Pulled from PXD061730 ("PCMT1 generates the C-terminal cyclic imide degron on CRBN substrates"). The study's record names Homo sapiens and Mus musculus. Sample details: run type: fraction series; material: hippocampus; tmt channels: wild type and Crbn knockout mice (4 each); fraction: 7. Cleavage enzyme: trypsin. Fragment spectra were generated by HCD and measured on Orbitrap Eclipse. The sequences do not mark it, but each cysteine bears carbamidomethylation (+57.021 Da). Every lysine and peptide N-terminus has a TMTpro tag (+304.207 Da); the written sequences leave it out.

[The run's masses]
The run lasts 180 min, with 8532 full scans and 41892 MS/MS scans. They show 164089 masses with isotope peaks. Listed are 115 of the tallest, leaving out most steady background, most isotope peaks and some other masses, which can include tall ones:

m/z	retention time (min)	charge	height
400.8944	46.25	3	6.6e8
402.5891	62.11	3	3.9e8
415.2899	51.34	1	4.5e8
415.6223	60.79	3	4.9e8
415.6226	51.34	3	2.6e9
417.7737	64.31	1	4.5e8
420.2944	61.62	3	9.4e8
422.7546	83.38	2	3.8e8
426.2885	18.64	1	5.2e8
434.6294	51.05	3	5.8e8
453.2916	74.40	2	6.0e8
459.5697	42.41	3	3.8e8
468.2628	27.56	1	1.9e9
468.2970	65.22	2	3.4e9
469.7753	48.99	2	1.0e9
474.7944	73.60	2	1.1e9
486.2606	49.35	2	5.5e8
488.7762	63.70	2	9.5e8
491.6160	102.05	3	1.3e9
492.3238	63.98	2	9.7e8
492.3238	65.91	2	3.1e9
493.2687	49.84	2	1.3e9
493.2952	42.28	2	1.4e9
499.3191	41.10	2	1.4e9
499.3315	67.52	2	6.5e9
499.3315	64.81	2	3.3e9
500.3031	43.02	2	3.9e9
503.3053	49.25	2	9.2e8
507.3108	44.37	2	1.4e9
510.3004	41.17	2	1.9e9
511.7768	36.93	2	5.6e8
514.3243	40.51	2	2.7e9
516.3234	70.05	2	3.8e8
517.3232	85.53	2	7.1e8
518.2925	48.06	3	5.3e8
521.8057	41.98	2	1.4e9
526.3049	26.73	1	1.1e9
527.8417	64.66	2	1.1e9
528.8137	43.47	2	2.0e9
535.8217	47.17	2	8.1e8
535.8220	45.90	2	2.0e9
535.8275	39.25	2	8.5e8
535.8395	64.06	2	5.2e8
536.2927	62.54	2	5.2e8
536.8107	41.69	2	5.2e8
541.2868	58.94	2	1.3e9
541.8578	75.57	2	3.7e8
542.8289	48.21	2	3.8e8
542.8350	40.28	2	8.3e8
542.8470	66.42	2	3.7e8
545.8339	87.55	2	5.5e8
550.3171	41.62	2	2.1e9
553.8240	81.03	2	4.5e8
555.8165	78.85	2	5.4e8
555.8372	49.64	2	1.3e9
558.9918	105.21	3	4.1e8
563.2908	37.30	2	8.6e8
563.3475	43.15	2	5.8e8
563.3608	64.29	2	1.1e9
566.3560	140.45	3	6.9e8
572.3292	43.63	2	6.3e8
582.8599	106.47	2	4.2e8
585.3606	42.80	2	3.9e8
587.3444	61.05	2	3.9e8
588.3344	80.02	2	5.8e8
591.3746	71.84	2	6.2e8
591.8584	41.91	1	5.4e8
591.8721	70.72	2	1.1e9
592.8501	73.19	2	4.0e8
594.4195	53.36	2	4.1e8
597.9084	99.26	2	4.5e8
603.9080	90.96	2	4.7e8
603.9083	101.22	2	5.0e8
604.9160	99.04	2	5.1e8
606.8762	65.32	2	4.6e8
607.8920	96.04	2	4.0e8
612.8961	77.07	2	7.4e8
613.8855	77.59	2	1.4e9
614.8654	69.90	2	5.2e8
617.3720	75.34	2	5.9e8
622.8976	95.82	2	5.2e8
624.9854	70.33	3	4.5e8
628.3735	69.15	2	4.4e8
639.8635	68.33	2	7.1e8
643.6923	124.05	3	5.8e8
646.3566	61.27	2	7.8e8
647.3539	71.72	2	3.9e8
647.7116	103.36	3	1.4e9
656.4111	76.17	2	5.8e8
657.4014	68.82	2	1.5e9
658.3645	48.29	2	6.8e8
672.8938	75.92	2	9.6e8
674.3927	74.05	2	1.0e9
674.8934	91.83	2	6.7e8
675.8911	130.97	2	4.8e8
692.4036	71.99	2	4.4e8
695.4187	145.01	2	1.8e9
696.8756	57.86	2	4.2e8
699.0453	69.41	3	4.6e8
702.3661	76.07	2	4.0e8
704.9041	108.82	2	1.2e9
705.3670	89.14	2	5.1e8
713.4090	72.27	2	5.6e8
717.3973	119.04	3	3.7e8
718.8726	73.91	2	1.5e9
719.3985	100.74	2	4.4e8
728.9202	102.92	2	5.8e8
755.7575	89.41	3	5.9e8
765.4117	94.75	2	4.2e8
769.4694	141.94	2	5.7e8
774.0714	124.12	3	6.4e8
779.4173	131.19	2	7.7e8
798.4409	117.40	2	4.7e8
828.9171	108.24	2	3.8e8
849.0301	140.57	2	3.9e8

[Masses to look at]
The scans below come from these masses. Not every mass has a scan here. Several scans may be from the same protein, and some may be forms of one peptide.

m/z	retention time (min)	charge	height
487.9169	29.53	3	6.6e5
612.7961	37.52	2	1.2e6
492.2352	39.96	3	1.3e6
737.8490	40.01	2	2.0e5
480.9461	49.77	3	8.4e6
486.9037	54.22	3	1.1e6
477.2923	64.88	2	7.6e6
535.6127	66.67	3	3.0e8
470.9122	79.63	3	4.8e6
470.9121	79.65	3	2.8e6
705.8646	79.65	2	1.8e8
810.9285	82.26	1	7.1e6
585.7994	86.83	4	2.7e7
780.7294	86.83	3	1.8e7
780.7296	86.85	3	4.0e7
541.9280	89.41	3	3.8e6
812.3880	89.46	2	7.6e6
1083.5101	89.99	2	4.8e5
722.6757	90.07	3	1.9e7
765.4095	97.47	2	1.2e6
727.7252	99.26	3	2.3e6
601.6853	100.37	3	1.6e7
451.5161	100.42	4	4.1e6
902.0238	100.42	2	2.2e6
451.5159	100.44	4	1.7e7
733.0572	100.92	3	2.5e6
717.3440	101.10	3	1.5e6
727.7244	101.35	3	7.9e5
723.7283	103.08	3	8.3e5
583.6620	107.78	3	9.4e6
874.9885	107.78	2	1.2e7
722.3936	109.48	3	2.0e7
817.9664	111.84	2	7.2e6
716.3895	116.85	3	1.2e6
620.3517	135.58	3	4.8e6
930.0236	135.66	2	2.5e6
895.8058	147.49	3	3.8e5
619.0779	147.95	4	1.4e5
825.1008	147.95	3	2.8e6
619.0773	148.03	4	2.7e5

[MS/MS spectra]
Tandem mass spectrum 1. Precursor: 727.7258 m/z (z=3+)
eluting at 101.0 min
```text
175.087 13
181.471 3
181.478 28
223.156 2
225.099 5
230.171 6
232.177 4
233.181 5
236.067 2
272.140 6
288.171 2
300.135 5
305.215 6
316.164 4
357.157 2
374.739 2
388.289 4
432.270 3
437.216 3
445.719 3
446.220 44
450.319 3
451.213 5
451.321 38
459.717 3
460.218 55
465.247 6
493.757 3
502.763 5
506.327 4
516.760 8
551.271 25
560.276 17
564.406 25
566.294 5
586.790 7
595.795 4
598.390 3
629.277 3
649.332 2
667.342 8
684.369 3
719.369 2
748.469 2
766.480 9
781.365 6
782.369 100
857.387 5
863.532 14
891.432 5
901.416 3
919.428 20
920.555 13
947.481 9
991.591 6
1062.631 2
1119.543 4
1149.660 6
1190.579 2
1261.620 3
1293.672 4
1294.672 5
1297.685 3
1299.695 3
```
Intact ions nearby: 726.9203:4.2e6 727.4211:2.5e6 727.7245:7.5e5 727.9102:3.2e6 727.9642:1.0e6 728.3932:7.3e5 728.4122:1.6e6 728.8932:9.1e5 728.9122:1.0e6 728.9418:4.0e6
Interpretation: CTTDHISAAGPW[+15.9949]LK
Estimated confidence: probable
Other possibilities: -
From: Aconitate hydratase, mitochondrial (Aco2, Q99KI0)
Ions assigned: 272.140 (int. PW[+15.9949]-CO), 288.171 (int. W[+15.9949]L-CO), 300.135 (int. PW[+15.9949]), 305.215 (tag ion), 316.164 (int. W[+15.9949]L), 357.157 (int. GPW[+15.9949]), 432.270 (y4++), 451.213 (b5-H2O++), 451.321 (y1), 460.218 (b5++), 465.247 (b1), 516.760 (b6++), 551.271 (b7-H2O++), 560.276 (b7++), 564.406 (y2), 566.294 (b2), 586.790 (b8-H2O++), 595.795 (b8++), 649.332 (b3-H2O), 667.342 (b3), 748.469 (y3-H2O), 766.480 (y3), 782.369 (b4), 863.532 (y4), 891.432 (a5), 901.416 (b5-H2O), 919.428 (b5), 920.555 (y5), 991.591 (y6), 1062.631 (y7), 1119.543 (b7), 1149.660 (y8), 1190.579 (b8), 1261.620 (b9)

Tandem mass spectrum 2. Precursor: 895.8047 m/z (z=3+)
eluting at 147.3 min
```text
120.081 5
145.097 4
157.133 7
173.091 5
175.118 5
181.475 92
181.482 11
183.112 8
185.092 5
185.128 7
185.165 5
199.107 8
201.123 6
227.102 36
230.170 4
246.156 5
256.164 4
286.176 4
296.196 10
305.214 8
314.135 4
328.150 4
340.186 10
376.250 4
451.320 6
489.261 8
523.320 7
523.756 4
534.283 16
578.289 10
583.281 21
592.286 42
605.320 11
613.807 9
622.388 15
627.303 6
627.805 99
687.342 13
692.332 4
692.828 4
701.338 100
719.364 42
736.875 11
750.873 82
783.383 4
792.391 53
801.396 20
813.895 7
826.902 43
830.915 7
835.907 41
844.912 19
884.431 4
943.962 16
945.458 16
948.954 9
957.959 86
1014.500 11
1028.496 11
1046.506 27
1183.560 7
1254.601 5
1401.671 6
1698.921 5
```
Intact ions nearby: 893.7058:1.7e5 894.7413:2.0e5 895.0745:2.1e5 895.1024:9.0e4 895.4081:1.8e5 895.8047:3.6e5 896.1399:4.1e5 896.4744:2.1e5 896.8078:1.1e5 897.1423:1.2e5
Interpretation: NDANPETHAFVTSPEIVTALAIA
Estimated confidence: confident
Other possibilities: -
From: Aconitate hydratase, mitochondrial (Aco2, Q99KI0)
Ions assigned: 120.081 (imm(F)), 145.097 (int. TA-CO), 173.091 (int. TA), 183.112 (int. VT-H2O), 185.092 (int. SP), 185.128 (y2-H2O), 199.107 (int. PE-CO), 201.123 (int. VT), 227.102 (int. PE), 256.164 (y3-H2O), 286.176 (int. TAL), 305.214 (tag ion), 314.135 (int. SPE), 328.150 (int. PET), 340.186 (int. PEI), 534.283 (b2), 583.281 (b8-H2O++), 592.286 (b8++), 605.320 (b3), 627.805 (b9++), 692.332 (b10-H2O++), 692.828 (b10-NH3++), 701.338 (b10++), 719.364 (b4), 750.873 (b11++), 792.391 (b12-H2O++), 801.396 (b12++), 835.907 (b13-H2O++), 844.912 (b13++), 884.431 (b14-H2O++), 945.458 (b6), 948.954 (b15-H2O++), 957.959 (b15++), 1014.500 (b16++), 1028.496 (b7-H2O), 1046.506 (b7), 1183.560 (b8), 1254.601 (b9), 1401.671 (b10)

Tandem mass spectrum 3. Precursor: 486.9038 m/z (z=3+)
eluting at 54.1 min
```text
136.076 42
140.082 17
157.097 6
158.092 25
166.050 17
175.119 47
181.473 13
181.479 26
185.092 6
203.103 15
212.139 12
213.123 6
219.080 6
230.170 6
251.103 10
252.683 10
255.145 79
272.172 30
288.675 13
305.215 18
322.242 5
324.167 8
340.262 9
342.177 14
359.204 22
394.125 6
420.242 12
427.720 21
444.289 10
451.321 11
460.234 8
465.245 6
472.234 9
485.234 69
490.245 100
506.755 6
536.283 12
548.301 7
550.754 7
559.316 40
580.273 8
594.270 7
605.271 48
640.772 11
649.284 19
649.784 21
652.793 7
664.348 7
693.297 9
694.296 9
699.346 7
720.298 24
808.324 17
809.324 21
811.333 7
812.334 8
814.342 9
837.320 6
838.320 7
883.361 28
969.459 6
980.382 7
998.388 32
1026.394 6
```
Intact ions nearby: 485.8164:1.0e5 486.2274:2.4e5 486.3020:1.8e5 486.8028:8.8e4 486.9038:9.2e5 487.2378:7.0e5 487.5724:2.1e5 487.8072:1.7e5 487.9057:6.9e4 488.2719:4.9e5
Interpretation: RDYDDMSPR
Estimated confidence: confident
Other possibilities: -
From: Heterogeneous nuclear ribonucleoprotein K (Hnrnpk, P61979)
Ions assigned: 136.076 (imm(Y)), 157.097 (int. SP-CO), 158.092 (y1-NH3), 175.119 (y1), 185.092 (int. SP), 219.080 (int. MS), 255.145 (y2-NH3), 272.172 (y2), 288.675 (b2++), 305.215 (tag ion), 342.177 (y3-NH3), 359.204 (y3), 394.125 (int. DYD), 427.720 (b4++), 472.234 (y4-H2O), 485.234 (b5++), 490.245 (y4), 550.754 (b6++), 559.316 (b2-NH3), 594.270 (b7++), 605.271 (y5), 720.298 (y6), 883.361 (y7), 969.459 (b5), 980.382 (y8-H2O), 998.388 (y8)

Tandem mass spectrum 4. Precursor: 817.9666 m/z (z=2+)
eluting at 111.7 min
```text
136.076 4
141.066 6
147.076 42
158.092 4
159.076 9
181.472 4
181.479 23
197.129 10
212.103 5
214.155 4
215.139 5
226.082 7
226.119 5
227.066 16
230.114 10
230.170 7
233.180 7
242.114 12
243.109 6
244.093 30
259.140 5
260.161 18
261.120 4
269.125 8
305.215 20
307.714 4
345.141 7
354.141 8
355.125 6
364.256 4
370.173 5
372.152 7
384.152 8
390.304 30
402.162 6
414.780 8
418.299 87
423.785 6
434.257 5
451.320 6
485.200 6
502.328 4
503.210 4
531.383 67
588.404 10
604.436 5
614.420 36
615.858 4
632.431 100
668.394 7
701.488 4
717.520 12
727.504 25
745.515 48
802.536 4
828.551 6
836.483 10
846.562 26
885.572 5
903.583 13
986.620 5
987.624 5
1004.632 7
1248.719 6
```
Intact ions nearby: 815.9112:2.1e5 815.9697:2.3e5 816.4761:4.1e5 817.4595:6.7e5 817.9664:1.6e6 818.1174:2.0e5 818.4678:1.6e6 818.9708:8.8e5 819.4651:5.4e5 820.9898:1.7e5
Interpretation: IITITGTQDQIQ
Estimated confidence: confident
Other possibilities: -
From: Heterogeneous nuclear ribonucleoprotein K (Hnrnpk, P61979)
Ions assigned: 141.066 (int. TG-H2O), 147.076 (y1), 159.076 (int. TG), 197.129 (int. IT-H2O), 212.103 (int. TQ-H2O), 215.139 (int. IT), 230.114 (int. TQ), 244.093 (int. QD), 260.161 (y2), 305.215 (tag ion), 345.141 (int. TQD), 372.152 (int. QDQ), 390.304 (a1), 402.162 (int. GTQD), 418.299 (b1), 531.383 (b2), 604.436 (a3), 614.420 (b3-H2O), 632.431 (b3), 717.520 (a4), 727.504 (b4-H2O), 745.515 (b4), 828.551 (b5-H2O), 846.562 (b5), 885.572 (b6-H2O), 903.583 (b6), 986.620 (b7-H2O), 987.624 (b7-H2O 13C), 1004.632 (b7)

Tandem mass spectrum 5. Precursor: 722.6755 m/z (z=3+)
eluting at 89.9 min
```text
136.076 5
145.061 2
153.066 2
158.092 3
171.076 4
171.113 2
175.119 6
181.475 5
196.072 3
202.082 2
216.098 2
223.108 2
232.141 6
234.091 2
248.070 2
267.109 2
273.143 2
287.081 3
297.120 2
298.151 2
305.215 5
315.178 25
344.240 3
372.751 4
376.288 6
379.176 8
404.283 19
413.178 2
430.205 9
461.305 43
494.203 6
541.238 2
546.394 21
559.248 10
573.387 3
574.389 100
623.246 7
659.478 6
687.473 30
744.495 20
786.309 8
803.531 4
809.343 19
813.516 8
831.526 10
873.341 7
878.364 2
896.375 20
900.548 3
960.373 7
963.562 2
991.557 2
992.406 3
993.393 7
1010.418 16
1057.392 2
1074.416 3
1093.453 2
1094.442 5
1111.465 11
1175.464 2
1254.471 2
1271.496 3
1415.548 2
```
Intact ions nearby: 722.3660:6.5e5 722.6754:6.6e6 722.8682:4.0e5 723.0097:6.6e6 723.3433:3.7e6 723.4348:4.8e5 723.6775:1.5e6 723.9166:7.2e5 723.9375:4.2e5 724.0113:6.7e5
Interpretation: VGLIGSCTNSSYEDM[+15.9949]GR
Estimated confidence: confident
Other possibilities: -
From: Aconitate hydratase, mitochondrial (Aco2, Q99KI0)
Ions assigned: 136.076 (imm(Y)), 145.061 (int. GS), 158.092 (y1-NH3), 171.113 (int. GL), 175.119 (y1), 202.082 (int. NS), 216.098 (int. TN), 232.141 (y2), 248.070 (int. SC), 305.215 (tag ion), 315.178 (y3-CH4SO), 376.288 (a1), 379.176 (y3), 404.283 (b1), 430.205 (y4-CH4SO), 461.305 (b2), 494.203 (y4), 546.394 (a3), 559.248 (y5-CH4SO), 574.389 (b3), 623.246 (y5), 659.478 (a4), 687.473 (b4), 744.495 (b5), 786.309 (y6), 803.531 (a6), 809.343 (y7-CH4SO), 813.516 (b6-H2O), 831.526 (b6), 873.341 (y7), 896.375 (y8-CH4SO), 960.373 (y8), 963.562 (a7), 991.557 (b7), 1010.418 (y9-CH4SO), 1057.392 (y9-NH3), 1074.416 (y9), 1111.465 (y10-CH4SO), 1175.464 (y10), 1271.496 (y11-CH4SO), 1415.548 (y13-CH4SO)

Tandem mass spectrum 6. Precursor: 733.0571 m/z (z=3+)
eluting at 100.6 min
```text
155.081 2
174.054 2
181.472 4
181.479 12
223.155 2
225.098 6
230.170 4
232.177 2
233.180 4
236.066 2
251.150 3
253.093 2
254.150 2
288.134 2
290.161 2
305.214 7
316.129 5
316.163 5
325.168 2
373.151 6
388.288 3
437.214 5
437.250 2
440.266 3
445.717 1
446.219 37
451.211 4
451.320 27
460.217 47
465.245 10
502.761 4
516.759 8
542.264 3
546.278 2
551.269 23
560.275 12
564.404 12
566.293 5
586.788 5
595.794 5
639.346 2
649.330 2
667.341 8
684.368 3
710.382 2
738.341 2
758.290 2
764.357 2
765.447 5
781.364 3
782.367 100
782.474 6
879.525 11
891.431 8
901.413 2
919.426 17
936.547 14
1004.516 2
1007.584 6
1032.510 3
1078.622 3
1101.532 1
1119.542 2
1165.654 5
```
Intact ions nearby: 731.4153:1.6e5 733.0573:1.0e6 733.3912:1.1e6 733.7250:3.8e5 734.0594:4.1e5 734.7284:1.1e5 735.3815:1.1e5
Relative to scan 1, this peptide measures about 15.99 Da heavier. Recurring here: scan 1's b5, b5++, b6++, b7, b7++, b8++, y1 and y2. Moved by the same mass, divided by the ion's charge: that scan's y3 to 782.474, y4 to 879.525, y4++ to 440.266, y5 to 936.547, y6 to 1007.584.
Interpretation: CTTDHISAAGPW[+31.9898]LK
Estimated confidence: probable
Other possibilities: -
From: Aconitate hydratase, mitochondrial (Aco2, Q99KI0)
Ions assigned: 155.081 (int. GP), 223.155 (int. HI-CO), 225.098 (int. DH-CO), 251.150 (int. HI), 253.093 (int. DH), 288.134 (int. PW[+31.9898]-CO), 305.214 (tag ion), 316.129 (int. PW[+31.9898]), 373.151 (int. GPW[+31.9898]), 437.250 (a1), 440.266 (y4++), 451.211 (b5-H2O++), 451.320 (y1), 460.217 (b5++), 465.245 (b1), 516.759 (b6++), 551.269 (b7-H2O++), 560.275 (b7++), 564.404 (y2), 566.293 (b2), 586.788 (b8-H2O++), 595.794 (b8++), 639.346 (a3), 649.330 (b3-H2O), 667.341 (b3), 764.357 (b4-H2O), 765.447 (y3-NH3), 782.367 (b4), 782.474 (y3), 879.525 (y4), 891.431 (a5), 901.413 (b5-H2O), 919.426 (b5), 936.547 (y5), 1004.516 (a6), 1007.584 (y6), 1032.510 (b6), 1078.622 (y7), 1101.532 (b7-H2O), 1119.542 (b7), 1165.654 (y8)

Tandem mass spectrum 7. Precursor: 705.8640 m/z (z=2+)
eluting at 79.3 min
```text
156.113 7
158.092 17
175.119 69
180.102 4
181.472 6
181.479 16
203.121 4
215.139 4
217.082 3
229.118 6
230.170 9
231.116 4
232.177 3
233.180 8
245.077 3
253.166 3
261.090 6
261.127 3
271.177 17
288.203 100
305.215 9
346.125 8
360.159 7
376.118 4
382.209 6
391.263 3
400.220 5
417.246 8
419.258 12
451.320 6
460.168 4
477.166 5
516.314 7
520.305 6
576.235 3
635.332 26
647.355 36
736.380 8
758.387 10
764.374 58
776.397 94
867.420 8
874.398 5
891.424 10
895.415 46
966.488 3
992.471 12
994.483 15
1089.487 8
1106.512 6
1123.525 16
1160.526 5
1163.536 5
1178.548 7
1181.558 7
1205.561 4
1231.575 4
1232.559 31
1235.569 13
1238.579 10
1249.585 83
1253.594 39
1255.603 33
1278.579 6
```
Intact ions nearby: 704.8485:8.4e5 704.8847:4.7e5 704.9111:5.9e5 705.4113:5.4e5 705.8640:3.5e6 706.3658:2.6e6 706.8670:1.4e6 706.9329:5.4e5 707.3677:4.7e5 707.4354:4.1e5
Interpretation: NTDEMVELR
Estimated confidence: confident
Other possibilities: -
From: Heterogeneous nuclear ribonucleoprotein K (Hnrnpk, P61979)
Ions assigned: 158.092 (y1-NH3), 175.119 (y1), 203.121 (int. MV-CO), 217.082 (int. TD), 229.118 (int. VE), 231.116 (int. MV), 245.077 (int. DE), 261.090 (int. EM), 271.177 (y2-NH3), 288.203 (y2), 305.215 (tag ion), 346.125 (int. TDE), 360.159 (int. EMV), 376.118 (int. DEM), 391.263 (a1), 400.220 (y3-NH3), 417.246 (y3), 419.258 (b1), 477.166 (int. TDEM), 516.314 (y4), 520.305 (b2), 635.332 (b3), 647.355 (y5), 736.380 (a4), 758.387 (y6-H2O), 764.374 (b4), 776.397 (y6), 867.420 (a5), 874.398 (y7-NH3), 891.424 (y7), 895.415 (b5), 966.488 (a6), 992.471 (y8), 994.483 (b6), 1123.525 (b7)

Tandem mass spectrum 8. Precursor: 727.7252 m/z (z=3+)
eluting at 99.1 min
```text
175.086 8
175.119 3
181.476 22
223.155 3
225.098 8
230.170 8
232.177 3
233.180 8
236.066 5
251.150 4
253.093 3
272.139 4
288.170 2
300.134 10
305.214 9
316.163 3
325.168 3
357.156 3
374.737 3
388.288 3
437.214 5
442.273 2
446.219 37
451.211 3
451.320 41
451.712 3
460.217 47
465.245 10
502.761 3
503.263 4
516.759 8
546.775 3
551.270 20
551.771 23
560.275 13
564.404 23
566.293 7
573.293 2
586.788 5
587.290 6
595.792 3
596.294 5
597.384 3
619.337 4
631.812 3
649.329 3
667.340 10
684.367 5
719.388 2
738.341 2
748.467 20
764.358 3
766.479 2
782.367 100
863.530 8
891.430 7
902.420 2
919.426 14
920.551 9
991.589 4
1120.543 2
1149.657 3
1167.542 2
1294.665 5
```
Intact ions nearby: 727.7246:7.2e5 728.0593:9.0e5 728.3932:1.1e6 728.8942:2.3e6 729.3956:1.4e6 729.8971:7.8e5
Same precursor as scan 1, but 2 min earlier. The peaks in common include scan 1's b8++, y1, y2, y3, y4, y5, y6 and y8.
Interpretation: CTTDHISAAGPW[+15.9949]LK
Estimated confidence: likely
Other possibilities: -
From: Aconitate hydratase, mitochondrial (Aco2, Q99KI0), if the peptide is right
Ions assigned: 223.155 (int. HI-CO), 225.098 (int. DH-CO), 251.150 (int. HI), 253.093 (int. DH), 272.139 (int. PW[+15.9949]-CO), 288.170 (int. W[+15.9949]L-CO), 300.134 (int. PW[+15.9949]), 305.214 (tag ion), 316.163 (int. W[+15.9949]L), 357.156 (int. GPW[+15.9949]), 451.211 (b5-H2O++), 451.320 (y1), 451.712 (b5-H2O++ 13C), 460.217 (b5++), 465.245 (b1), 516.759 (b6++), 551.270 (b7-H2O++), 551.771 (b7-H2O++ 13C), 560.275 (b7++), 564.404 (y2), 566.293 (b2), 586.788 (b8-H2O++), 587.290 (b8-H2O++ 13C), 595.792 (b8++), 649.329 (b3-H2O), 667.340 (b3), 748.467 (y3-H2O), 764.358 (b4-H2O), 766.479 (y3), 782.367 (b4), 863.530 (y4), 891.430 (a5), 919.426 (b5), 920.551 (y5), 991.589 (y6), 1149.657 (y8)

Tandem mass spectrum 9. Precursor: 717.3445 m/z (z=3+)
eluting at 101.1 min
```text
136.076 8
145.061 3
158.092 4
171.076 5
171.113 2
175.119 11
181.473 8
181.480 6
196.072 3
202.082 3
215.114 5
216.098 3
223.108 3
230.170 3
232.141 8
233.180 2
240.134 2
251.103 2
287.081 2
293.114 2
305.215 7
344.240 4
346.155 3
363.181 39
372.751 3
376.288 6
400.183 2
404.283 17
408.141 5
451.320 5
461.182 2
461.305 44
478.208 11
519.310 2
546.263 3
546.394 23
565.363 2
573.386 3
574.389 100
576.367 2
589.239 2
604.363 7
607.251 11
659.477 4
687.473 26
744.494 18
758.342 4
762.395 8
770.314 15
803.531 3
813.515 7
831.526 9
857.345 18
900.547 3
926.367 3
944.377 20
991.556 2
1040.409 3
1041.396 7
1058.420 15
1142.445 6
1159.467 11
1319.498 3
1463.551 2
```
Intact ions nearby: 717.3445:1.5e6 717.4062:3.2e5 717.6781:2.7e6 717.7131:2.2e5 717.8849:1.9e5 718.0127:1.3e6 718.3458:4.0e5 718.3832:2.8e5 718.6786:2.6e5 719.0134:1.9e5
Relative to scan 5, this peptide measures about 15.99 Da lighter. The peaks in common include that scan's b2, b3, b4, b5, b6, b7, y1 and y2. Shifted by that mass: that scan's y3 to 363.181, y4 to 478.208, y5 to 607.251, y6 to 770.314, y7 to 857.345.
Interpretation: VGLIGSCTNSSYEDMGR
Estimated confidence: confident
Other possibilities: -
From: Aconitate hydratase, mitochondrial (Aco2, Q99KI0)
Ions assigned: 136.076 (imm(Y)), 145.061 (int. GS), 158.092 (y1-NH3), 171.113 (int. GL), 175.119 (y1), 202.082 (int. NS), 215.114 (y2-NH3), 216.098 (int. TN), 223.108 (int. SY-CO), 232.141 (y2), 251.103 (int. SY), 293.114 (int. YE), 305.215 (tag ion), 346.155 (y3-NH3), 363.181 (y3), 376.288 (a1), 404.283 (b1), 408.141 (int. YED), 461.182 (y4-NH3), 461.305 (b2), 478.208 (y4), 546.394 (a3), 574.389 (b3), 589.239 (y5-H2O), 607.251 (y5), 659.477 (a4), 687.473 (b4), 744.494 (b5), 770.314 (y6), 803.531 (a6), 813.515 (b6-H2O), 831.526 (b6), 857.345 (y7), 926.367 (y8-H2O), 944.377 (y8), 991.556 (b7), 1040.409 (y9-H2O), 1041.396 (y9-NH3), 1058.420 (y9), 1142.445 (y10-NH3), 1159.467 (y10), 1319.498 (y11), 1463.551 (y13)

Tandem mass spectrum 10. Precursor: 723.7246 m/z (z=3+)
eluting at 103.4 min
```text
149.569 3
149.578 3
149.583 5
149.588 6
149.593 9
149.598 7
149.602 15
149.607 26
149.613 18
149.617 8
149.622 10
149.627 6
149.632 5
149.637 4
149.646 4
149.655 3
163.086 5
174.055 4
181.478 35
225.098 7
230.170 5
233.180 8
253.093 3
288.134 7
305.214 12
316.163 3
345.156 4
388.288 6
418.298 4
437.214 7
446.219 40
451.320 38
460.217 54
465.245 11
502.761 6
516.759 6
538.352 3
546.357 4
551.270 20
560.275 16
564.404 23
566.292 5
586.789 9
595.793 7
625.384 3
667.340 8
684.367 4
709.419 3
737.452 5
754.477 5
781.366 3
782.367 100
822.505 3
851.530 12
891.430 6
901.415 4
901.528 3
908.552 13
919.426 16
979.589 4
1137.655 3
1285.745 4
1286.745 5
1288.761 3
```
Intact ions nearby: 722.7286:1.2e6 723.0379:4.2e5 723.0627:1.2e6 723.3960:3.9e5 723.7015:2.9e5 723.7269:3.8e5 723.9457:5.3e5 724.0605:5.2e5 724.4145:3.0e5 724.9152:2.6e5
Against scan 1, the neutral mass is about 12.00 Da lighter. The peaks in common include scan 1's b4, b5, b5++, b6++, b7++, b8++, y1 and y2. Moved by the same mass: scan 1's y3 to 754.477, y4 to 851.530, y5 to 908.552, y6 to 979.589, y8 to 1137.655.
Interpretation: CTTDHISAAGPW[+3.9949]LK
Estimated confidence: probable
Other possibilities: -
From: Aconitate hydratase, mitochondrial (Aco2, Q99KI0)
Ions assigned: 225.098 (int. DH-CO), 253.093 (int. DH), 288.134 (int. PW[+3.9949]), 305.214 (tag ion), 345.156 (int. GPW[+3.9949]), 451.320 (y1), 460.217 (b5++), 465.245 (b1), 516.759 (b6++), 551.270 (b7-H2O++), 560.275 (b7++), 564.404 (y2), 566.292 (b2), 586.789 (b8-H2O++), 595.793 (b8++), 667.340 (b3), 737.452 (y3-NH3), 754.477 (y3), 782.367 (b4), 851.530 (y4), 891.430 (a5), 901.415 (b5-H2O), 908.552 (y5), 919.426 (b5), 979.589 (y6), 1137.655 (y8)

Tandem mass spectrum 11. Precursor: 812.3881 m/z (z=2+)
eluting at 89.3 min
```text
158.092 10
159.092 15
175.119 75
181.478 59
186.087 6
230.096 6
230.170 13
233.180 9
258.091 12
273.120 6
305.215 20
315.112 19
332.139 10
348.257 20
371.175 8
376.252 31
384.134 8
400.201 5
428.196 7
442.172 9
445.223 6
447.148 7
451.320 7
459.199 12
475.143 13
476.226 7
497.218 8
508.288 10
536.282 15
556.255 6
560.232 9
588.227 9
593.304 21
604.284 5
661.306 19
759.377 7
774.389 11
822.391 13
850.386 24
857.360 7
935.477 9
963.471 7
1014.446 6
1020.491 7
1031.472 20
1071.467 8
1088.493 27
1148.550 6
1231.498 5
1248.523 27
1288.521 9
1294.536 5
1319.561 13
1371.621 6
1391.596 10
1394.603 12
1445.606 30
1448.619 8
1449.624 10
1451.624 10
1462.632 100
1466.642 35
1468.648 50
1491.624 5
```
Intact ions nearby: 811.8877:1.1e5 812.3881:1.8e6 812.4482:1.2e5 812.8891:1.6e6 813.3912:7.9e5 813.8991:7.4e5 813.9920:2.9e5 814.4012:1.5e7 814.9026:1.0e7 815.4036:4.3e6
Interpretation: ACGPCIGQWDR
Estimated confidence: confident
Other possibilities: -
From: Aconitate hydratase, mitochondrial (Aco2, Q99KI0)
Ions assigned: 158.092 (y1-NH3), 159.092 (imm(W)), 175.119 (y1), 273.120 (y2-NH3), 305.215 (tag ion), 315.112 (int. CGP), 348.257 (a1), 371.175 (int. PCI), 376.252 (b1), 428.196 (int. GPCI), 459.199 (y3-NH3), 475.143 (int. CGPC), 476.226 (y3), 508.288 (a2), 536.282 (b2), 556.255 (int. PCIGQ), 593.304 (b3), 604.284 (y4), 661.306 (y5), 774.389 (y6), 822.391 (a5), 850.386 (b5), 935.477 (a6), 963.471 (b6), 1014.446 (y8-NH3), 1020.491 (b7), 1031.472 (y8), 1071.467 (y9-NH3), 1088.493 (y9), 1148.550 (b8), 1231.498 (y10-NH3), 1248.523 (y10)

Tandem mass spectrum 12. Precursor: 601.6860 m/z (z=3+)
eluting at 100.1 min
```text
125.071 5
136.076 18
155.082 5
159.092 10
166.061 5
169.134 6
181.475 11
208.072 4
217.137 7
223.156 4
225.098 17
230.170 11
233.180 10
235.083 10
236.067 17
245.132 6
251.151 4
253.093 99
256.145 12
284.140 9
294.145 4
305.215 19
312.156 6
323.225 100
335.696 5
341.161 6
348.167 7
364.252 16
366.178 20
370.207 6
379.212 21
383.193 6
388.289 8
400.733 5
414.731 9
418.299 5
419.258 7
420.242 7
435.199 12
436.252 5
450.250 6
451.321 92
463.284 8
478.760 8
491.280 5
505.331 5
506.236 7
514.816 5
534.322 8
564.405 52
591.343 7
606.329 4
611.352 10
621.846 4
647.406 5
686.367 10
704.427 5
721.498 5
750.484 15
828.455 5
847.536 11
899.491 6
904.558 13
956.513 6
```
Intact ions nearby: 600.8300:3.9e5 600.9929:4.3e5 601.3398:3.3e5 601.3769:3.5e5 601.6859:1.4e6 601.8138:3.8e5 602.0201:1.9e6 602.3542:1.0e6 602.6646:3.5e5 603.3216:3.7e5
Interpretation: DHISAAGPWLK
Estimated confidence: confident
Other possibilities: -
From: Aconitate hydratase, mitochondrial (Aco2, Q99KI0)
Ions assigned: 159.092 (imm(W)), 305.215 (tag ion), 335.696 (b3++), 341.161 (int. GPW), 370.207 (b4-H2O++), 379.212 (b4++), 414.731 (b5++), 420.242 (b1), 450.250 (b6++), 451.321 (y1), 478.760 (b7++), 564.405 (y2), 750.484 (y3), 828.455 (b5), 847.536 (y4), 899.491 (b6), 904.558 (y5), 956.513 (b7)

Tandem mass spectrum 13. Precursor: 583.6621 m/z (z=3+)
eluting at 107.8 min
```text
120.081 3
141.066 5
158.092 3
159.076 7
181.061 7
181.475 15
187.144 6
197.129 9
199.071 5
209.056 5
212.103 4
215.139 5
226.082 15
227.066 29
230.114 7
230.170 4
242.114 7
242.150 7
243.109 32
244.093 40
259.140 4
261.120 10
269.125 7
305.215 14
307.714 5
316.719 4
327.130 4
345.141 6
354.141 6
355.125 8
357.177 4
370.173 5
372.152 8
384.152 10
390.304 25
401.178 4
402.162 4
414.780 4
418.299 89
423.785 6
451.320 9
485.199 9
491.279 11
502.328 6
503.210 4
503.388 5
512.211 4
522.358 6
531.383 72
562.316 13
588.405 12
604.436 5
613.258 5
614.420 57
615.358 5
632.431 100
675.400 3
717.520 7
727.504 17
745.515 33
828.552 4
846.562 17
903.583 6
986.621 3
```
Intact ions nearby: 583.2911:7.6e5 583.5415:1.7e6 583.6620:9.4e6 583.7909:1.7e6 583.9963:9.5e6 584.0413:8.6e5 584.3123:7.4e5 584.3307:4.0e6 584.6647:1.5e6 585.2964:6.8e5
Compared with scan 4, this peptide measures about 114.05 Da heavier. Recurring here: scan 4's b1, b2, b3, b4, b5 and b6. Shifted by that mass: scan 4's y1 to 261.120 (y2 here).
Interpretation: IITITGTQDQIQN
Estimated confidence: confident
Other possibilities: -
From: Heterogeneous nuclear ribonucleoprotein K (Hnrnpk, P61979)
Ions assigned: 141.066 (int. TG-H2O), 159.076 (int. TG), 187.144 (int. IT-CO), 197.129 (int. IT-H2O), 212.103 (int. TQ-H2O), 215.139 (int. IT), 230.114 (int. TQ), 242.150 (int. QI), 243.109 (y2-H2O), 244.093 (y2-NH3), 261.120 (y2), 305.215 (tag ion), 327.130 (int. TQD-H2O), 345.141 (int. TQD), 357.177 (y3-NH3), 372.152 (int. QDQ), 390.304 (a1), 402.162 (int. GTQD), 418.299 (b1), 503.388 (a2), 531.383 (b2), 604.436 (a3), 614.420 (b3-H2O), 632.431 (b3), 717.520 (a4), 727.504 (b4-H2O), 745.515 (b4), 828.552 (b5-H2O), 846.562 (b5), 903.583 (b6), 986.621 (b7-H2O)

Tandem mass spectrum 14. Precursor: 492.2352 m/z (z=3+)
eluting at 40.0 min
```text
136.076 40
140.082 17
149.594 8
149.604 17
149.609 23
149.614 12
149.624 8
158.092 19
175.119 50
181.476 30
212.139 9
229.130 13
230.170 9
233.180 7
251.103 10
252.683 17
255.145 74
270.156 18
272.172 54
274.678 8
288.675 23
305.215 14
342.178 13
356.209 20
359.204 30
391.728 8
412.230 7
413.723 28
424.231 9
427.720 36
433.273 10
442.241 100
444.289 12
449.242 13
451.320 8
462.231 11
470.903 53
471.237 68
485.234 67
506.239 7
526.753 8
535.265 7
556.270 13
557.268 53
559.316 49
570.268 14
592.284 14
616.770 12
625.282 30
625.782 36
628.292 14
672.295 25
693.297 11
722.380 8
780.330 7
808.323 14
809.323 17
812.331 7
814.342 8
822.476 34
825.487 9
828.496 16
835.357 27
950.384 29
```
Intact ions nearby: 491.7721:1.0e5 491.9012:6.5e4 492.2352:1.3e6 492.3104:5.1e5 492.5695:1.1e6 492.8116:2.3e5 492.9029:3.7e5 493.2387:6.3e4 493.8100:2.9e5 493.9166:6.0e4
Compared with scan 3, this peptide measures about 15.99 Da heavier. Shared peaks include that scan's b2++, b4++, b5++, y1, y2 and y3. Moved by the same mass: that scan's y4 to 506.239.
Interpretation: RDYDDM[+15.9949]SPR
Estimated confidence: confident
Other possibilities: -
From: Heterogeneous nuclear ribonucleoprotein K (Hnrnpk, P61979)
Ions assigned: 136.076 (imm(Y)), 158.092 (y1-NH3), 175.119 (y1), 255.145 (y2-NH3), 272.172 (y2), 288.675 (b2++), 305.215 (tag ion), 342.178 (y3-NH3), 359.204 (y3), 427.720 (b4++), 442.241 (y4-CH4SO), 470.903 (p-CH4SO+++), 471.237 (p-CH4SO+++ 13C), 485.234 (b5++), 506.239 (y4), 557.268 (y5-CH4SO), 559.316 (b2-NH3), 672.295 (y6-CH4SO), 722.380 (b3-NH3), 835.357 (y7-CH4SO), 950.384 (y8-CH4SO)

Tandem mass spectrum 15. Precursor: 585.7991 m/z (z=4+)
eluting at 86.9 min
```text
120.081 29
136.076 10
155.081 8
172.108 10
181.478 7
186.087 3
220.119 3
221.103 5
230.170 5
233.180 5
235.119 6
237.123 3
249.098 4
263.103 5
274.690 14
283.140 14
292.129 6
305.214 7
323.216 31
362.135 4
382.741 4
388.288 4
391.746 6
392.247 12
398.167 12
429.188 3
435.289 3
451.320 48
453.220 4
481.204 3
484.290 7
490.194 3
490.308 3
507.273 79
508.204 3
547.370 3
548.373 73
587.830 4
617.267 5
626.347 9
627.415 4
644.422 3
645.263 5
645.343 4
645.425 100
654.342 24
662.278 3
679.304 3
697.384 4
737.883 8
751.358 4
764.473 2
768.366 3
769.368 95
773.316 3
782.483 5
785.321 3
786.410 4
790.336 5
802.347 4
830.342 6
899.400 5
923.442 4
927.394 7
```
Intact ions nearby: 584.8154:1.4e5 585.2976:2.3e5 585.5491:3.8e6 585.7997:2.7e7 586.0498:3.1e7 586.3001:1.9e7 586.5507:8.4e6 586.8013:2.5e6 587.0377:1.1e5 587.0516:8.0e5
Interpretation: SDFDPGQDTYQHPPK
Estimated confidence: confident
Other possibilities: -
From: Aconitate hydratase, mitochondrial (Aco2, Q99KI0)
Ions assigned: 120.081 (imm(F)), 136.076 (imm(Y)), 155.081 (int. PG), 186.087 (int. GQ), 235.119 (int. HP), 263.103 (int. DF), 274.690 (y2++), 283.140 (int. PGQ), 292.129 (int. YQ), 305.214 (tag ion), 323.216 (y3++), 391.746 (y4++), 392.247 (b1), 398.167 (int. DPGQ), 429.188 (int. YQH), 451.320 (y1), 507.273 (b2), 508.204 (int. QDTY), 548.373 (y2), 587.830 (y7++), 626.347 (a3), 627.415 (y3-H2O), 645.343 (y8++), 645.425 (y3), 654.342 (b3), 662.278 (int. PGQDTY), 737.883 (y10++), 751.358 (b4-H2O), 764.473 (y4-H2O), 769.368 (b4), 782.483 (y4), 786.410 (y11++), 923.442 (b6)

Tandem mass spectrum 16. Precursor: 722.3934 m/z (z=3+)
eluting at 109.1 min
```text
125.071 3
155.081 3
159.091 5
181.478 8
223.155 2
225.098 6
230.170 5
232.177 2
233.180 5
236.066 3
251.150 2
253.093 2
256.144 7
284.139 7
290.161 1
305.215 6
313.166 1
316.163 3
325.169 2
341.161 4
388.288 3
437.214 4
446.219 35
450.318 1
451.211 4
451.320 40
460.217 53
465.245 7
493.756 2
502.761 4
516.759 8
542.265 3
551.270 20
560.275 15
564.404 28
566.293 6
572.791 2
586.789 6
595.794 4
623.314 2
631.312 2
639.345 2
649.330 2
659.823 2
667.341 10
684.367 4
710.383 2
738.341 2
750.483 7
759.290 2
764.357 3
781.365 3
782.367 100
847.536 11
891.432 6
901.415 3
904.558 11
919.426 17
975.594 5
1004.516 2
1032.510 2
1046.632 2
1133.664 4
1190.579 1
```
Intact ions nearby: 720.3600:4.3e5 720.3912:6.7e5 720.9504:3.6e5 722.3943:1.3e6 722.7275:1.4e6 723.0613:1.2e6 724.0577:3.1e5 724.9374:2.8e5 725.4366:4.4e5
Against scan 10, this peptide measures about 3.99 Da lighter. The peaks in common include scan 10's b4, b5, b5++, b6++, b7++, b8++, y1 and y2. Shifted by that mass: scan 10's y3 to 750.483, y4 to 847.536, y5 to 904.558, y6 to 975.594, y8 to 1133.664.
Interpretation: CTTDHISAAGPWLK
Estimated confidence: confident
Other possibilities: -
From: Aconitate hydratase, mitochondrial (Aco2, Q99KI0)
Ions assigned: 155.081 (int. GP), 159.091 (imm(W)), 223.155 (int. HI-CO), 225.098 (int. DH-CO), 251.150 (int. HI), 253.093 (int. DH), 256.144 (int. PW-CO), 284.139 (int. PW), 305.215 (tag ion), 341.161 (int. GPW), 451.211 (b5-H2O++), 451.320 (y1), 460.217 (b5++), 465.245 (b1), 516.759 (b6++), 551.270 (b7-H2O++), 560.275 (b7++), 564.404 (y2), 566.293 (b2), 586.789 (b8-H2O++), 595.794 (b8++), 631.312 (b9++), 639.345 (a3), 649.330 (b3-H2O), 659.823 (b10++), 667.341 (b3), 750.483 (y3), 764.357 (b4-H2O), 782.367 (b4), 847.536 (y4), 891.432 (a5), 901.415 (b5-H2O), 904.558 (y5), 919.426 (b5), 975.594 (y6), 1004.516 (a6), 1032.510 (b6), 1046.632 (y7), 1133.664 (y8), 1190.579 (b8)

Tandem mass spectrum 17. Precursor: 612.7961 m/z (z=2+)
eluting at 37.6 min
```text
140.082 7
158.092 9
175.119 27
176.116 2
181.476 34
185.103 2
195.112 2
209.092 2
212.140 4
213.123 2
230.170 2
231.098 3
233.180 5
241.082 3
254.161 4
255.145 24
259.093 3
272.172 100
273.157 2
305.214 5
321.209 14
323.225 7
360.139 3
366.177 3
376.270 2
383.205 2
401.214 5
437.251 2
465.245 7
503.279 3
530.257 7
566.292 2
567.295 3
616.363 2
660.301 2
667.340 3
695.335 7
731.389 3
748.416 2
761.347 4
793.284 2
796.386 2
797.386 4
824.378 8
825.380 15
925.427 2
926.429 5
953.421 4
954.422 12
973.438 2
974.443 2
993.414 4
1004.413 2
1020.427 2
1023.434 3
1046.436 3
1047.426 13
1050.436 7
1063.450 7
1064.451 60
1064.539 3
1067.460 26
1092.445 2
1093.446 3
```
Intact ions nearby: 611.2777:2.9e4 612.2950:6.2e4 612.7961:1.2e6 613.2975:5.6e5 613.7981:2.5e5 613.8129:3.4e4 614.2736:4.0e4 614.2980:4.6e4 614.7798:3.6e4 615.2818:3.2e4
Interpretation: CTEEEPR
Estimated confidence: confident
Other possibilities: -
From: InaD-like protein (Patj, Q63ZW7)
Ions assigned: 158.092 (y1-NH3), 175.119 (y1), 231.098 (int. TE), 241.082 (int. EE-H2O), 254.161 (y2-H2O), 255.145 (y2-NH3), 259.093 (int. EE), 272.172 (y2), 305.214 (tag ion), 360.139 (int. TEE), 383.205 (y3-H2O), 401.214 (y3), 437.251 (a1), 465.245 (b1), 530.257 (y4), 566.292 (b2), 667.340 (a3), 695.335 (b3), 796.386 (a4), 824.378 (b4), 925.427 (a5), 953.421 (b5)

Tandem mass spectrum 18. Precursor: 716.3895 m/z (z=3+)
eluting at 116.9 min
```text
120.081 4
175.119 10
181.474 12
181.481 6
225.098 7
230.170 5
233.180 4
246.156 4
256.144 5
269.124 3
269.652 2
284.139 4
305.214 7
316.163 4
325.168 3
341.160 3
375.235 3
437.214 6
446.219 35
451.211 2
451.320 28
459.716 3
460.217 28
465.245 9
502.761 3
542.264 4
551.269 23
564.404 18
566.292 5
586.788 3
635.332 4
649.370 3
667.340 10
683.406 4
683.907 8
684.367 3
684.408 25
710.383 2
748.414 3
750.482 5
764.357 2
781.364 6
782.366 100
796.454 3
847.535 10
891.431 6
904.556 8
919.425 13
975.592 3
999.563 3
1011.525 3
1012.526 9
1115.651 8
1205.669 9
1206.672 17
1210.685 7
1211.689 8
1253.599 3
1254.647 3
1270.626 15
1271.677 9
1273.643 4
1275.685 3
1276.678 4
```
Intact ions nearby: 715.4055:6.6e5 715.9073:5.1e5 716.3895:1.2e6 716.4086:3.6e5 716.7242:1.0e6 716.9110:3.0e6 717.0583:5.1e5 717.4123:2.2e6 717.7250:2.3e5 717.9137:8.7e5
Against scan 16, this peptide measures about 18.01 Da lighter. Recurring here: scan 16's b5, b5++, y1, y2, y3, y4, y5 and y6. Moved by the same mass, divided by the ion's charge: scan 16's b7++ to 551.269, b8++ to 586.788, y8 to 1115.651.
Interpretation: CTTDHIS[-18.0106]AAGPWLK
Estimated confidence: probable
Other possibilities: -
From: Aconitate hydratase, mitochondrial (Aco2, Q99KI0)
Ions assigned: 256.144 (int. PW-CO), 269.124 (int. S[-18.0106]AAG), 284.139 (int. PW), 305.214 (tag ion), 341.160 (int. GPW), 451.211 (b5-H2O++), 451.320 (y1), 460.217 (b5++), 465.245 (b1), 542.264 (b7-H2O++), 551.269 (b7++), 564.404 (y2), 566.292 (b2), 586.788 (b8++), 667.340 (b3), 683.406 (y10++), 710.383 (p-H2O+++), 750.482 (y3), 764.357 (b4-H2O), 782.366 (b4), 847.535 (y4), 891.431 (a5), 904.556 (y5), 919.425 (b5), 975.592 (y6), 1115.651 (y8)

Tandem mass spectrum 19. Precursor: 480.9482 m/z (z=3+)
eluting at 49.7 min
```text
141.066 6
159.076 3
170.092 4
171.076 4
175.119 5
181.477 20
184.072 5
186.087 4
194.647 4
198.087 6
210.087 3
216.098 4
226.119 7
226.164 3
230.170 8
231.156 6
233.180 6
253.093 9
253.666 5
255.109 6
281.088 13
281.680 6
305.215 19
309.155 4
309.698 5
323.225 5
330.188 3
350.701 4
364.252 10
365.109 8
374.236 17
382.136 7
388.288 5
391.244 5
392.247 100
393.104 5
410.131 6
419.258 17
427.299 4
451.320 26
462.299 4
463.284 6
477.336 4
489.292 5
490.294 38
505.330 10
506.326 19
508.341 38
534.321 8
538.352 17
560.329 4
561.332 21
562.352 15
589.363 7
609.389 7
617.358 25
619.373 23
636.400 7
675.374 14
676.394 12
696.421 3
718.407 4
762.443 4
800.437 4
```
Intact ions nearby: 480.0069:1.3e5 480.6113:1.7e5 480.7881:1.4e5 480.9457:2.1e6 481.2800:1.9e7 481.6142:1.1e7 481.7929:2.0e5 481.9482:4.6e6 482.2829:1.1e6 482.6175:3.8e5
Interpretation: SPQTSQGK
Estimated confidence: confident
Other possibilities: -
From: Pumilio homolog 3 (Pum3, Q8BKS9)
Ions assigned: 226.164 (y1++), 305.215 (tag ion), 364.252 (a1), 392.247 (b1), 451.320 (y1), 508.341 (y2), 589.363 (a3), 617.358 (b3), 619.373 (y3-NH3), 636.400 (y3), 718.407 (b4)

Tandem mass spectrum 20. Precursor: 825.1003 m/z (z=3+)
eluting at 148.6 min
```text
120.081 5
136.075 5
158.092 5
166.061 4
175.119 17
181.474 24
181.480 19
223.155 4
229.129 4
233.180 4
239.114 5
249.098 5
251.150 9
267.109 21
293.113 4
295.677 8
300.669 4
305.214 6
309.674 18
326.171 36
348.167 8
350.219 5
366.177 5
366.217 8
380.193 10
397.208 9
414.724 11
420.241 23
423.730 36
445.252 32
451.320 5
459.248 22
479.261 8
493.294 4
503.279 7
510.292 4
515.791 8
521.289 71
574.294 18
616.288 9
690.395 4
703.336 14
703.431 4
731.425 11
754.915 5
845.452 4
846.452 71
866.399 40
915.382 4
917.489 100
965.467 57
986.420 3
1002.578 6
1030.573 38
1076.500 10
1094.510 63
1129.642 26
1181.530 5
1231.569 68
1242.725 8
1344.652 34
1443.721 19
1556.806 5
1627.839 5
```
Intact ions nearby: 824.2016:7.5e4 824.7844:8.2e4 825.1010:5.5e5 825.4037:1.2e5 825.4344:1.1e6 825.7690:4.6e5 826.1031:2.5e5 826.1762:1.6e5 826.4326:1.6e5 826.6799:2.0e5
Interpretation: DTPLDAIVIHEVYEEGAAAR
Estimated confidence: confident
Other possibilities: -
From: InaD-like protein (Patj, Q63ZW7)
Ions assigned: 136.075 (imm(Y)), 158.092 (y1-NH3), 175.119 (y1), 223.155 (int. IH-CO), 229.129 (y2-NH3), 239.114 (int. HE-CO), 249.098 (int. HE-H2O), 251.150 (int. IH), 267.109 (int. HE), 293.113 (int. YE), 305.214 (tag ion), 326.171 (int. PLD), 348.167 (int. HEV-H2O), 350.219 (int. VIH), 366.177 (int. HEV), 380.193 (int. IHE), 397.208 (int. PLDA), 420.241 (b1), 445.252 (y5), 479.261 (int. VIHE), 493.294 (a2), 503.279 (b2-H2O), 510.292 (int. PLDAI), 521.289 (b2), 574.294 (y6), 616.288 (y11++), 690.395 (b10++), 703.336 (y7), 703.431 (a4), 731.425 (b4), 754.915 (b11++), 846.452 (b5), 866.399 (y8), 917.489 (b6), 965.467 (y9), 1002.578 (a7), 1030.573 (b7), 1076.500 (y10-H2O), 1094.510 (y10), 1129.642 (b8), 1231.569 (y11), 1242.725 (b9), 1344.652 (y12), 1443.721 (y13), 1556.806 (y14), 1627.839 (y15)

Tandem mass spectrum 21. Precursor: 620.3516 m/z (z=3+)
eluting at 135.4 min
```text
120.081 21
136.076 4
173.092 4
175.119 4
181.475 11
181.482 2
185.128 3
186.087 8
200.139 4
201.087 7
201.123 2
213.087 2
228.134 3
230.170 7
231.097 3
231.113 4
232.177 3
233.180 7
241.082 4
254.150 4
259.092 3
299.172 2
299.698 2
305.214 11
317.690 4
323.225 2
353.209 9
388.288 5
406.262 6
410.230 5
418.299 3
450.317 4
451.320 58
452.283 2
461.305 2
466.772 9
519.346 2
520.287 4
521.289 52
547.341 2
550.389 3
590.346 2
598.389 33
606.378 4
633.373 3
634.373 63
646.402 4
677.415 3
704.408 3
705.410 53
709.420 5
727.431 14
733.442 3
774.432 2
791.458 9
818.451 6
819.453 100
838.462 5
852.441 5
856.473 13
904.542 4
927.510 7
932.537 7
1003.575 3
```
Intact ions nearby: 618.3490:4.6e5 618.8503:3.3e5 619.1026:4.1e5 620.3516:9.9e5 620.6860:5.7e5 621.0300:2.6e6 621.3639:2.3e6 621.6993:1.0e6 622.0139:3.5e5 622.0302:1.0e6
Interpretation: TDIANLAEEFK
Estimated confidence: confident
Other possibilities: -
From: Aconitate hydratase, mitochondrial (Aco2, Q99KI0)
Ions assigned: 120.081 (imm(F)), 173.092 (int. AE-CO), 185.128 (int. IA), 186.087 (int. AN), 200.139 (int. NL-CO), 201.087 (int. AE), 228.134 (int. NL), 231.097 (int. EE-CO), 241.082 (int. EE-H2O), 259.092 (int. EE), 299.172 (int. IAN), 299.698 (y2++), 305.214 (tag ion), 406.262 (b1), 451.320 (y1), 521.289 (b2), 598.389 (y2), 606.378 (a3), 634.373 (b3), 677.415 (a4), 705.410 (b4), 709.420 (y3-H2O), 727.431 (y3), 791.458 (a5), 819.453 (b5), 838.462 (y4-H2O), 856.473 (y4), 904.542 (a6), 927.510 (y5), 932.537 (b6), 1003.575 (b7)

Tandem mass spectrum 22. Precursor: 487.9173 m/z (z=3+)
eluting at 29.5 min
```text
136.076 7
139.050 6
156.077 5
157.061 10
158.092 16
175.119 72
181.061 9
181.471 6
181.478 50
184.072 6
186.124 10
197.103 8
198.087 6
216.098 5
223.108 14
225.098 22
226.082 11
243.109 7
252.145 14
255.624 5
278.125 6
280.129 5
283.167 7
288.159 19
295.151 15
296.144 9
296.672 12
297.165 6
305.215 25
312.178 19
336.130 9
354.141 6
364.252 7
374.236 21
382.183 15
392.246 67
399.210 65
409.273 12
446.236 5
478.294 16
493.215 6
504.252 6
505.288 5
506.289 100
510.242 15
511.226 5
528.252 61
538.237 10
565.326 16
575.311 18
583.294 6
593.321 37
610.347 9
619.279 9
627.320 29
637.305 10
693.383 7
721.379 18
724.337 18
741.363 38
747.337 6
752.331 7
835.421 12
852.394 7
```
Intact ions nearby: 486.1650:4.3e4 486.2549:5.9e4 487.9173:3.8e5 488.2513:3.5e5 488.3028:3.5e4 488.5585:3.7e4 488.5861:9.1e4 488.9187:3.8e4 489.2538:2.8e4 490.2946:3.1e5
Interpretation: SNSQNVESHR
Estimated confidence: confident
Other possibilities: -
From: Rho guanine nucleotide exchange factor 26 (Arhgef26, D3YYY8)
Ions assigned: 158.092 (y1-NH3), 175.119 (y1), 197.103 (int. SH-CO), 198.087 (int. SQ-H2O), 216.098 (int. SQ), 225.098 (int. SH), 243.109 (int. QN), 255.624 (y4-H2O++), 295.151 (y2-NH3), 305.215 (tag ion), 312.178 (y2), 336.130 (int. ESH-H2O), 354.141 (int. ESH), 364.252 (a1), 382.183 (y3-NH3), 392.246 (b1), 399.210 (y3), 478.294 (a2), 506.289 (b2), 510.242 (y4-H2O), 511.226 (y4-NH3), 528.252 (y4), 565.326 (a3), 575.311 (b3-H2O), 593.321 (b3), 627.320 (y5), 693.383 (a4), 721.379 (b4), 724.337 (y6-NH3), 741.363 (y6), 835.421 (b5), 852.394 (y7-NH3)

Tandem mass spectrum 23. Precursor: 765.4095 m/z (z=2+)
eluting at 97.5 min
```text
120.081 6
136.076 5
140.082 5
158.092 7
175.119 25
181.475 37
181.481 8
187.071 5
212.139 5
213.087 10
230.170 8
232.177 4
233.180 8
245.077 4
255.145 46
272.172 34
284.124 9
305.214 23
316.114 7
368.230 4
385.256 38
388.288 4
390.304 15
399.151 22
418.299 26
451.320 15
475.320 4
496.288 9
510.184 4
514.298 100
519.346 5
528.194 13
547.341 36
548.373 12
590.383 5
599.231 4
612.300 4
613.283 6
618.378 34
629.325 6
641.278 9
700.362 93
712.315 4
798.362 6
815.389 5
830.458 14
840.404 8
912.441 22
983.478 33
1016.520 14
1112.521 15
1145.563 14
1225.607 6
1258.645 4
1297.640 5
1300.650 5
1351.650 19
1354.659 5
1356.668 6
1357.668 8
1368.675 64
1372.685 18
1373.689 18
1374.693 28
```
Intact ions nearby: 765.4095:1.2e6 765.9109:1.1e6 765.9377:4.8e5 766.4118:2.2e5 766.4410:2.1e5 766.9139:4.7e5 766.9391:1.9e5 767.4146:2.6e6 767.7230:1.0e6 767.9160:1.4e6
Interpretation: LEAPDADELPR
Estimated confidence: confident
Other possibilities: -
From: Aconitate hydratase, mitochondrial (Aco2, Q99KI0)
Ions assigned: 158.092 (y1-NH3), 175.119 (y1), 187.071 (int. DA), 213.087 (int. PD), 245.077 (int. DE), 255.145 (y2-NH3), 272.172 (y2), 284.124 (int. APD), 305.214 (tag ion), 316.114 (int. ADE), 368.230 (y3-NH3), 385.256 (y3), 390.304 (a1), 399.151 (int. PDAD), 418.299 (b1), 496.288 (y4-H2O), 514.298 (y4), 519.346 (a2), 528.194 (int. PDADE), 547.341 (b2), 590.383 (a3), 612.300 (y5-NH3), 618.378 (b3), 629.325 (y5), 641.278 (int. PDADEL), 700.362 (y6), 798.362 (y7-NH3), 815.389 (y7), 830.458 (b5), 912.441 (y8), 983.478 (y9), 1016.520 (b7), 1112.521 (y10), 1145.563 (b8), 1258.645 (b9)

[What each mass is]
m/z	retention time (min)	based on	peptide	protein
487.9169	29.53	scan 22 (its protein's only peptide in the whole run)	SNSQNVESHR	Arhgef26 (rests on one peptide)
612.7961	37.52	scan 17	CTEEEPR	Patj
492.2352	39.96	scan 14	RDYDDM[+15.9949]SPR	Hnrnpk
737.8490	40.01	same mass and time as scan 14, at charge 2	RDYDDM[+15.9949]SPR	Hnrnpk
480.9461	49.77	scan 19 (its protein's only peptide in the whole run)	SPQTSQGK	Pum3 (rests on one peptide)
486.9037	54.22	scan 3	RDYDDMSPR	Hnrnpk
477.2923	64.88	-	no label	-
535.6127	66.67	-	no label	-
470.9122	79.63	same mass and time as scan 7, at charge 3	NTDEMVELR	Hnrnpk
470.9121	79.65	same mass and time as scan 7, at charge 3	NTDEMVELR	Hnrnpk
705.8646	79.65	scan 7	NTDEMVELR	Hnrnpk
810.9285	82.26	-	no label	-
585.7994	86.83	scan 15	SDFDPGQDTYQHPPK	Aco2
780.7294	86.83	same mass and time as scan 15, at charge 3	SDFDPGQDTYQHPPK	Aco2
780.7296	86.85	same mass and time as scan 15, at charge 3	SDFDPGQDTYQHPPK	Aco2
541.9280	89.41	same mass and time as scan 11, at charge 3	ACGPCIGQWDR	Aco2
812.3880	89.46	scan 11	ACGPCIGQWDR	Aco2
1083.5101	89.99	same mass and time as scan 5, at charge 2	VGLIGSCTNSSYEDM[+15.9949]GR	Aco2
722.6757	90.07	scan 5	VGLIGSCTNSSYEDM[+15.9949]GR	Aco2
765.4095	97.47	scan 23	LEAPDADELPR	Aco2
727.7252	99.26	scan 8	CTTDHISAAGPW[+15.9949]LK (uncertain)	Aco2, if the peptide is right
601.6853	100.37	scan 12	DHISAAGPWLK	Aco2
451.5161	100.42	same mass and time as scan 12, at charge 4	DHISAAGPWLK	Aco2
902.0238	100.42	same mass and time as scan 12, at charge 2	DHISAAGPWLK	Aco2
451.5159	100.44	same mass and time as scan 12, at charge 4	DHISAAGPWLK	Aco2
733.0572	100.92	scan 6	CTTDHISAAGPW[+31.9898]LK	Aco2
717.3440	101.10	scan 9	VGLIGSCTNSSYEDMGR	Aco2
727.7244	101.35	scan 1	CTTDHISAAGPW[+15.9949]LK	Aco2
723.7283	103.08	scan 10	CTTDHISAAGPW[+3.9949]LK	Aco2
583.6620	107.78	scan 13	IITITGTQDQIQN	Hnrnpk
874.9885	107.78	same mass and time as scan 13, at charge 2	IITITGTQDQIQN	Hnrnpk
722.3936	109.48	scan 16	CTTDHISAAGPWLK	Aco2
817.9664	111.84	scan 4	IITITGTQDQIQ	Hnrnpk
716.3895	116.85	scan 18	CTTDHIS[-18.0106]AAGPWLK	Aco2
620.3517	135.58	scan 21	TDIANLAEEFK	Aco2
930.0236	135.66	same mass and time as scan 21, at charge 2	TDIANLAEEFK	Aco2
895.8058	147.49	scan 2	NDANPETHAFVTSPEIVTALAIA	Aco2
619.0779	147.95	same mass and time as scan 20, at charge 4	DTPLDAIVIHEVYEEGAAAR	Patj
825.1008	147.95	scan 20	DTPLDAIVIHEVYEEGAAAR	Patj
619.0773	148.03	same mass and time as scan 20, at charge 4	DTPLDAIVIHEVYEEGAAAR	Patj

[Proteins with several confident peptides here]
- Scans 1, 2, 5, 6, 9, 10, 11, 12, 15, 16, 18, 21 and 23: 8 peptides of Aconitate hydratase, mitochondrial (Aco2, Q99KI0). These scans cover residues 313-323, 379-395, 447-457, 480-502, 524-549 and 592-605 of its 780 residues. Scan 8 may belong here too.
- Scans 3, 4, 7, 13 and 14: 4 peptides of Heterogeneous nuclear ribonucleoprotein K (Hnrnpk, P61979). These scans cover residues 38-46, 278-286 and 434-446 of its 463 residues.
- Scans 17 and 20: 2 peptides of InaD-like protein (Patj, Q63ZW7). These scans cover residues 1491-1510 and 1702-1708 of its 1834 residues.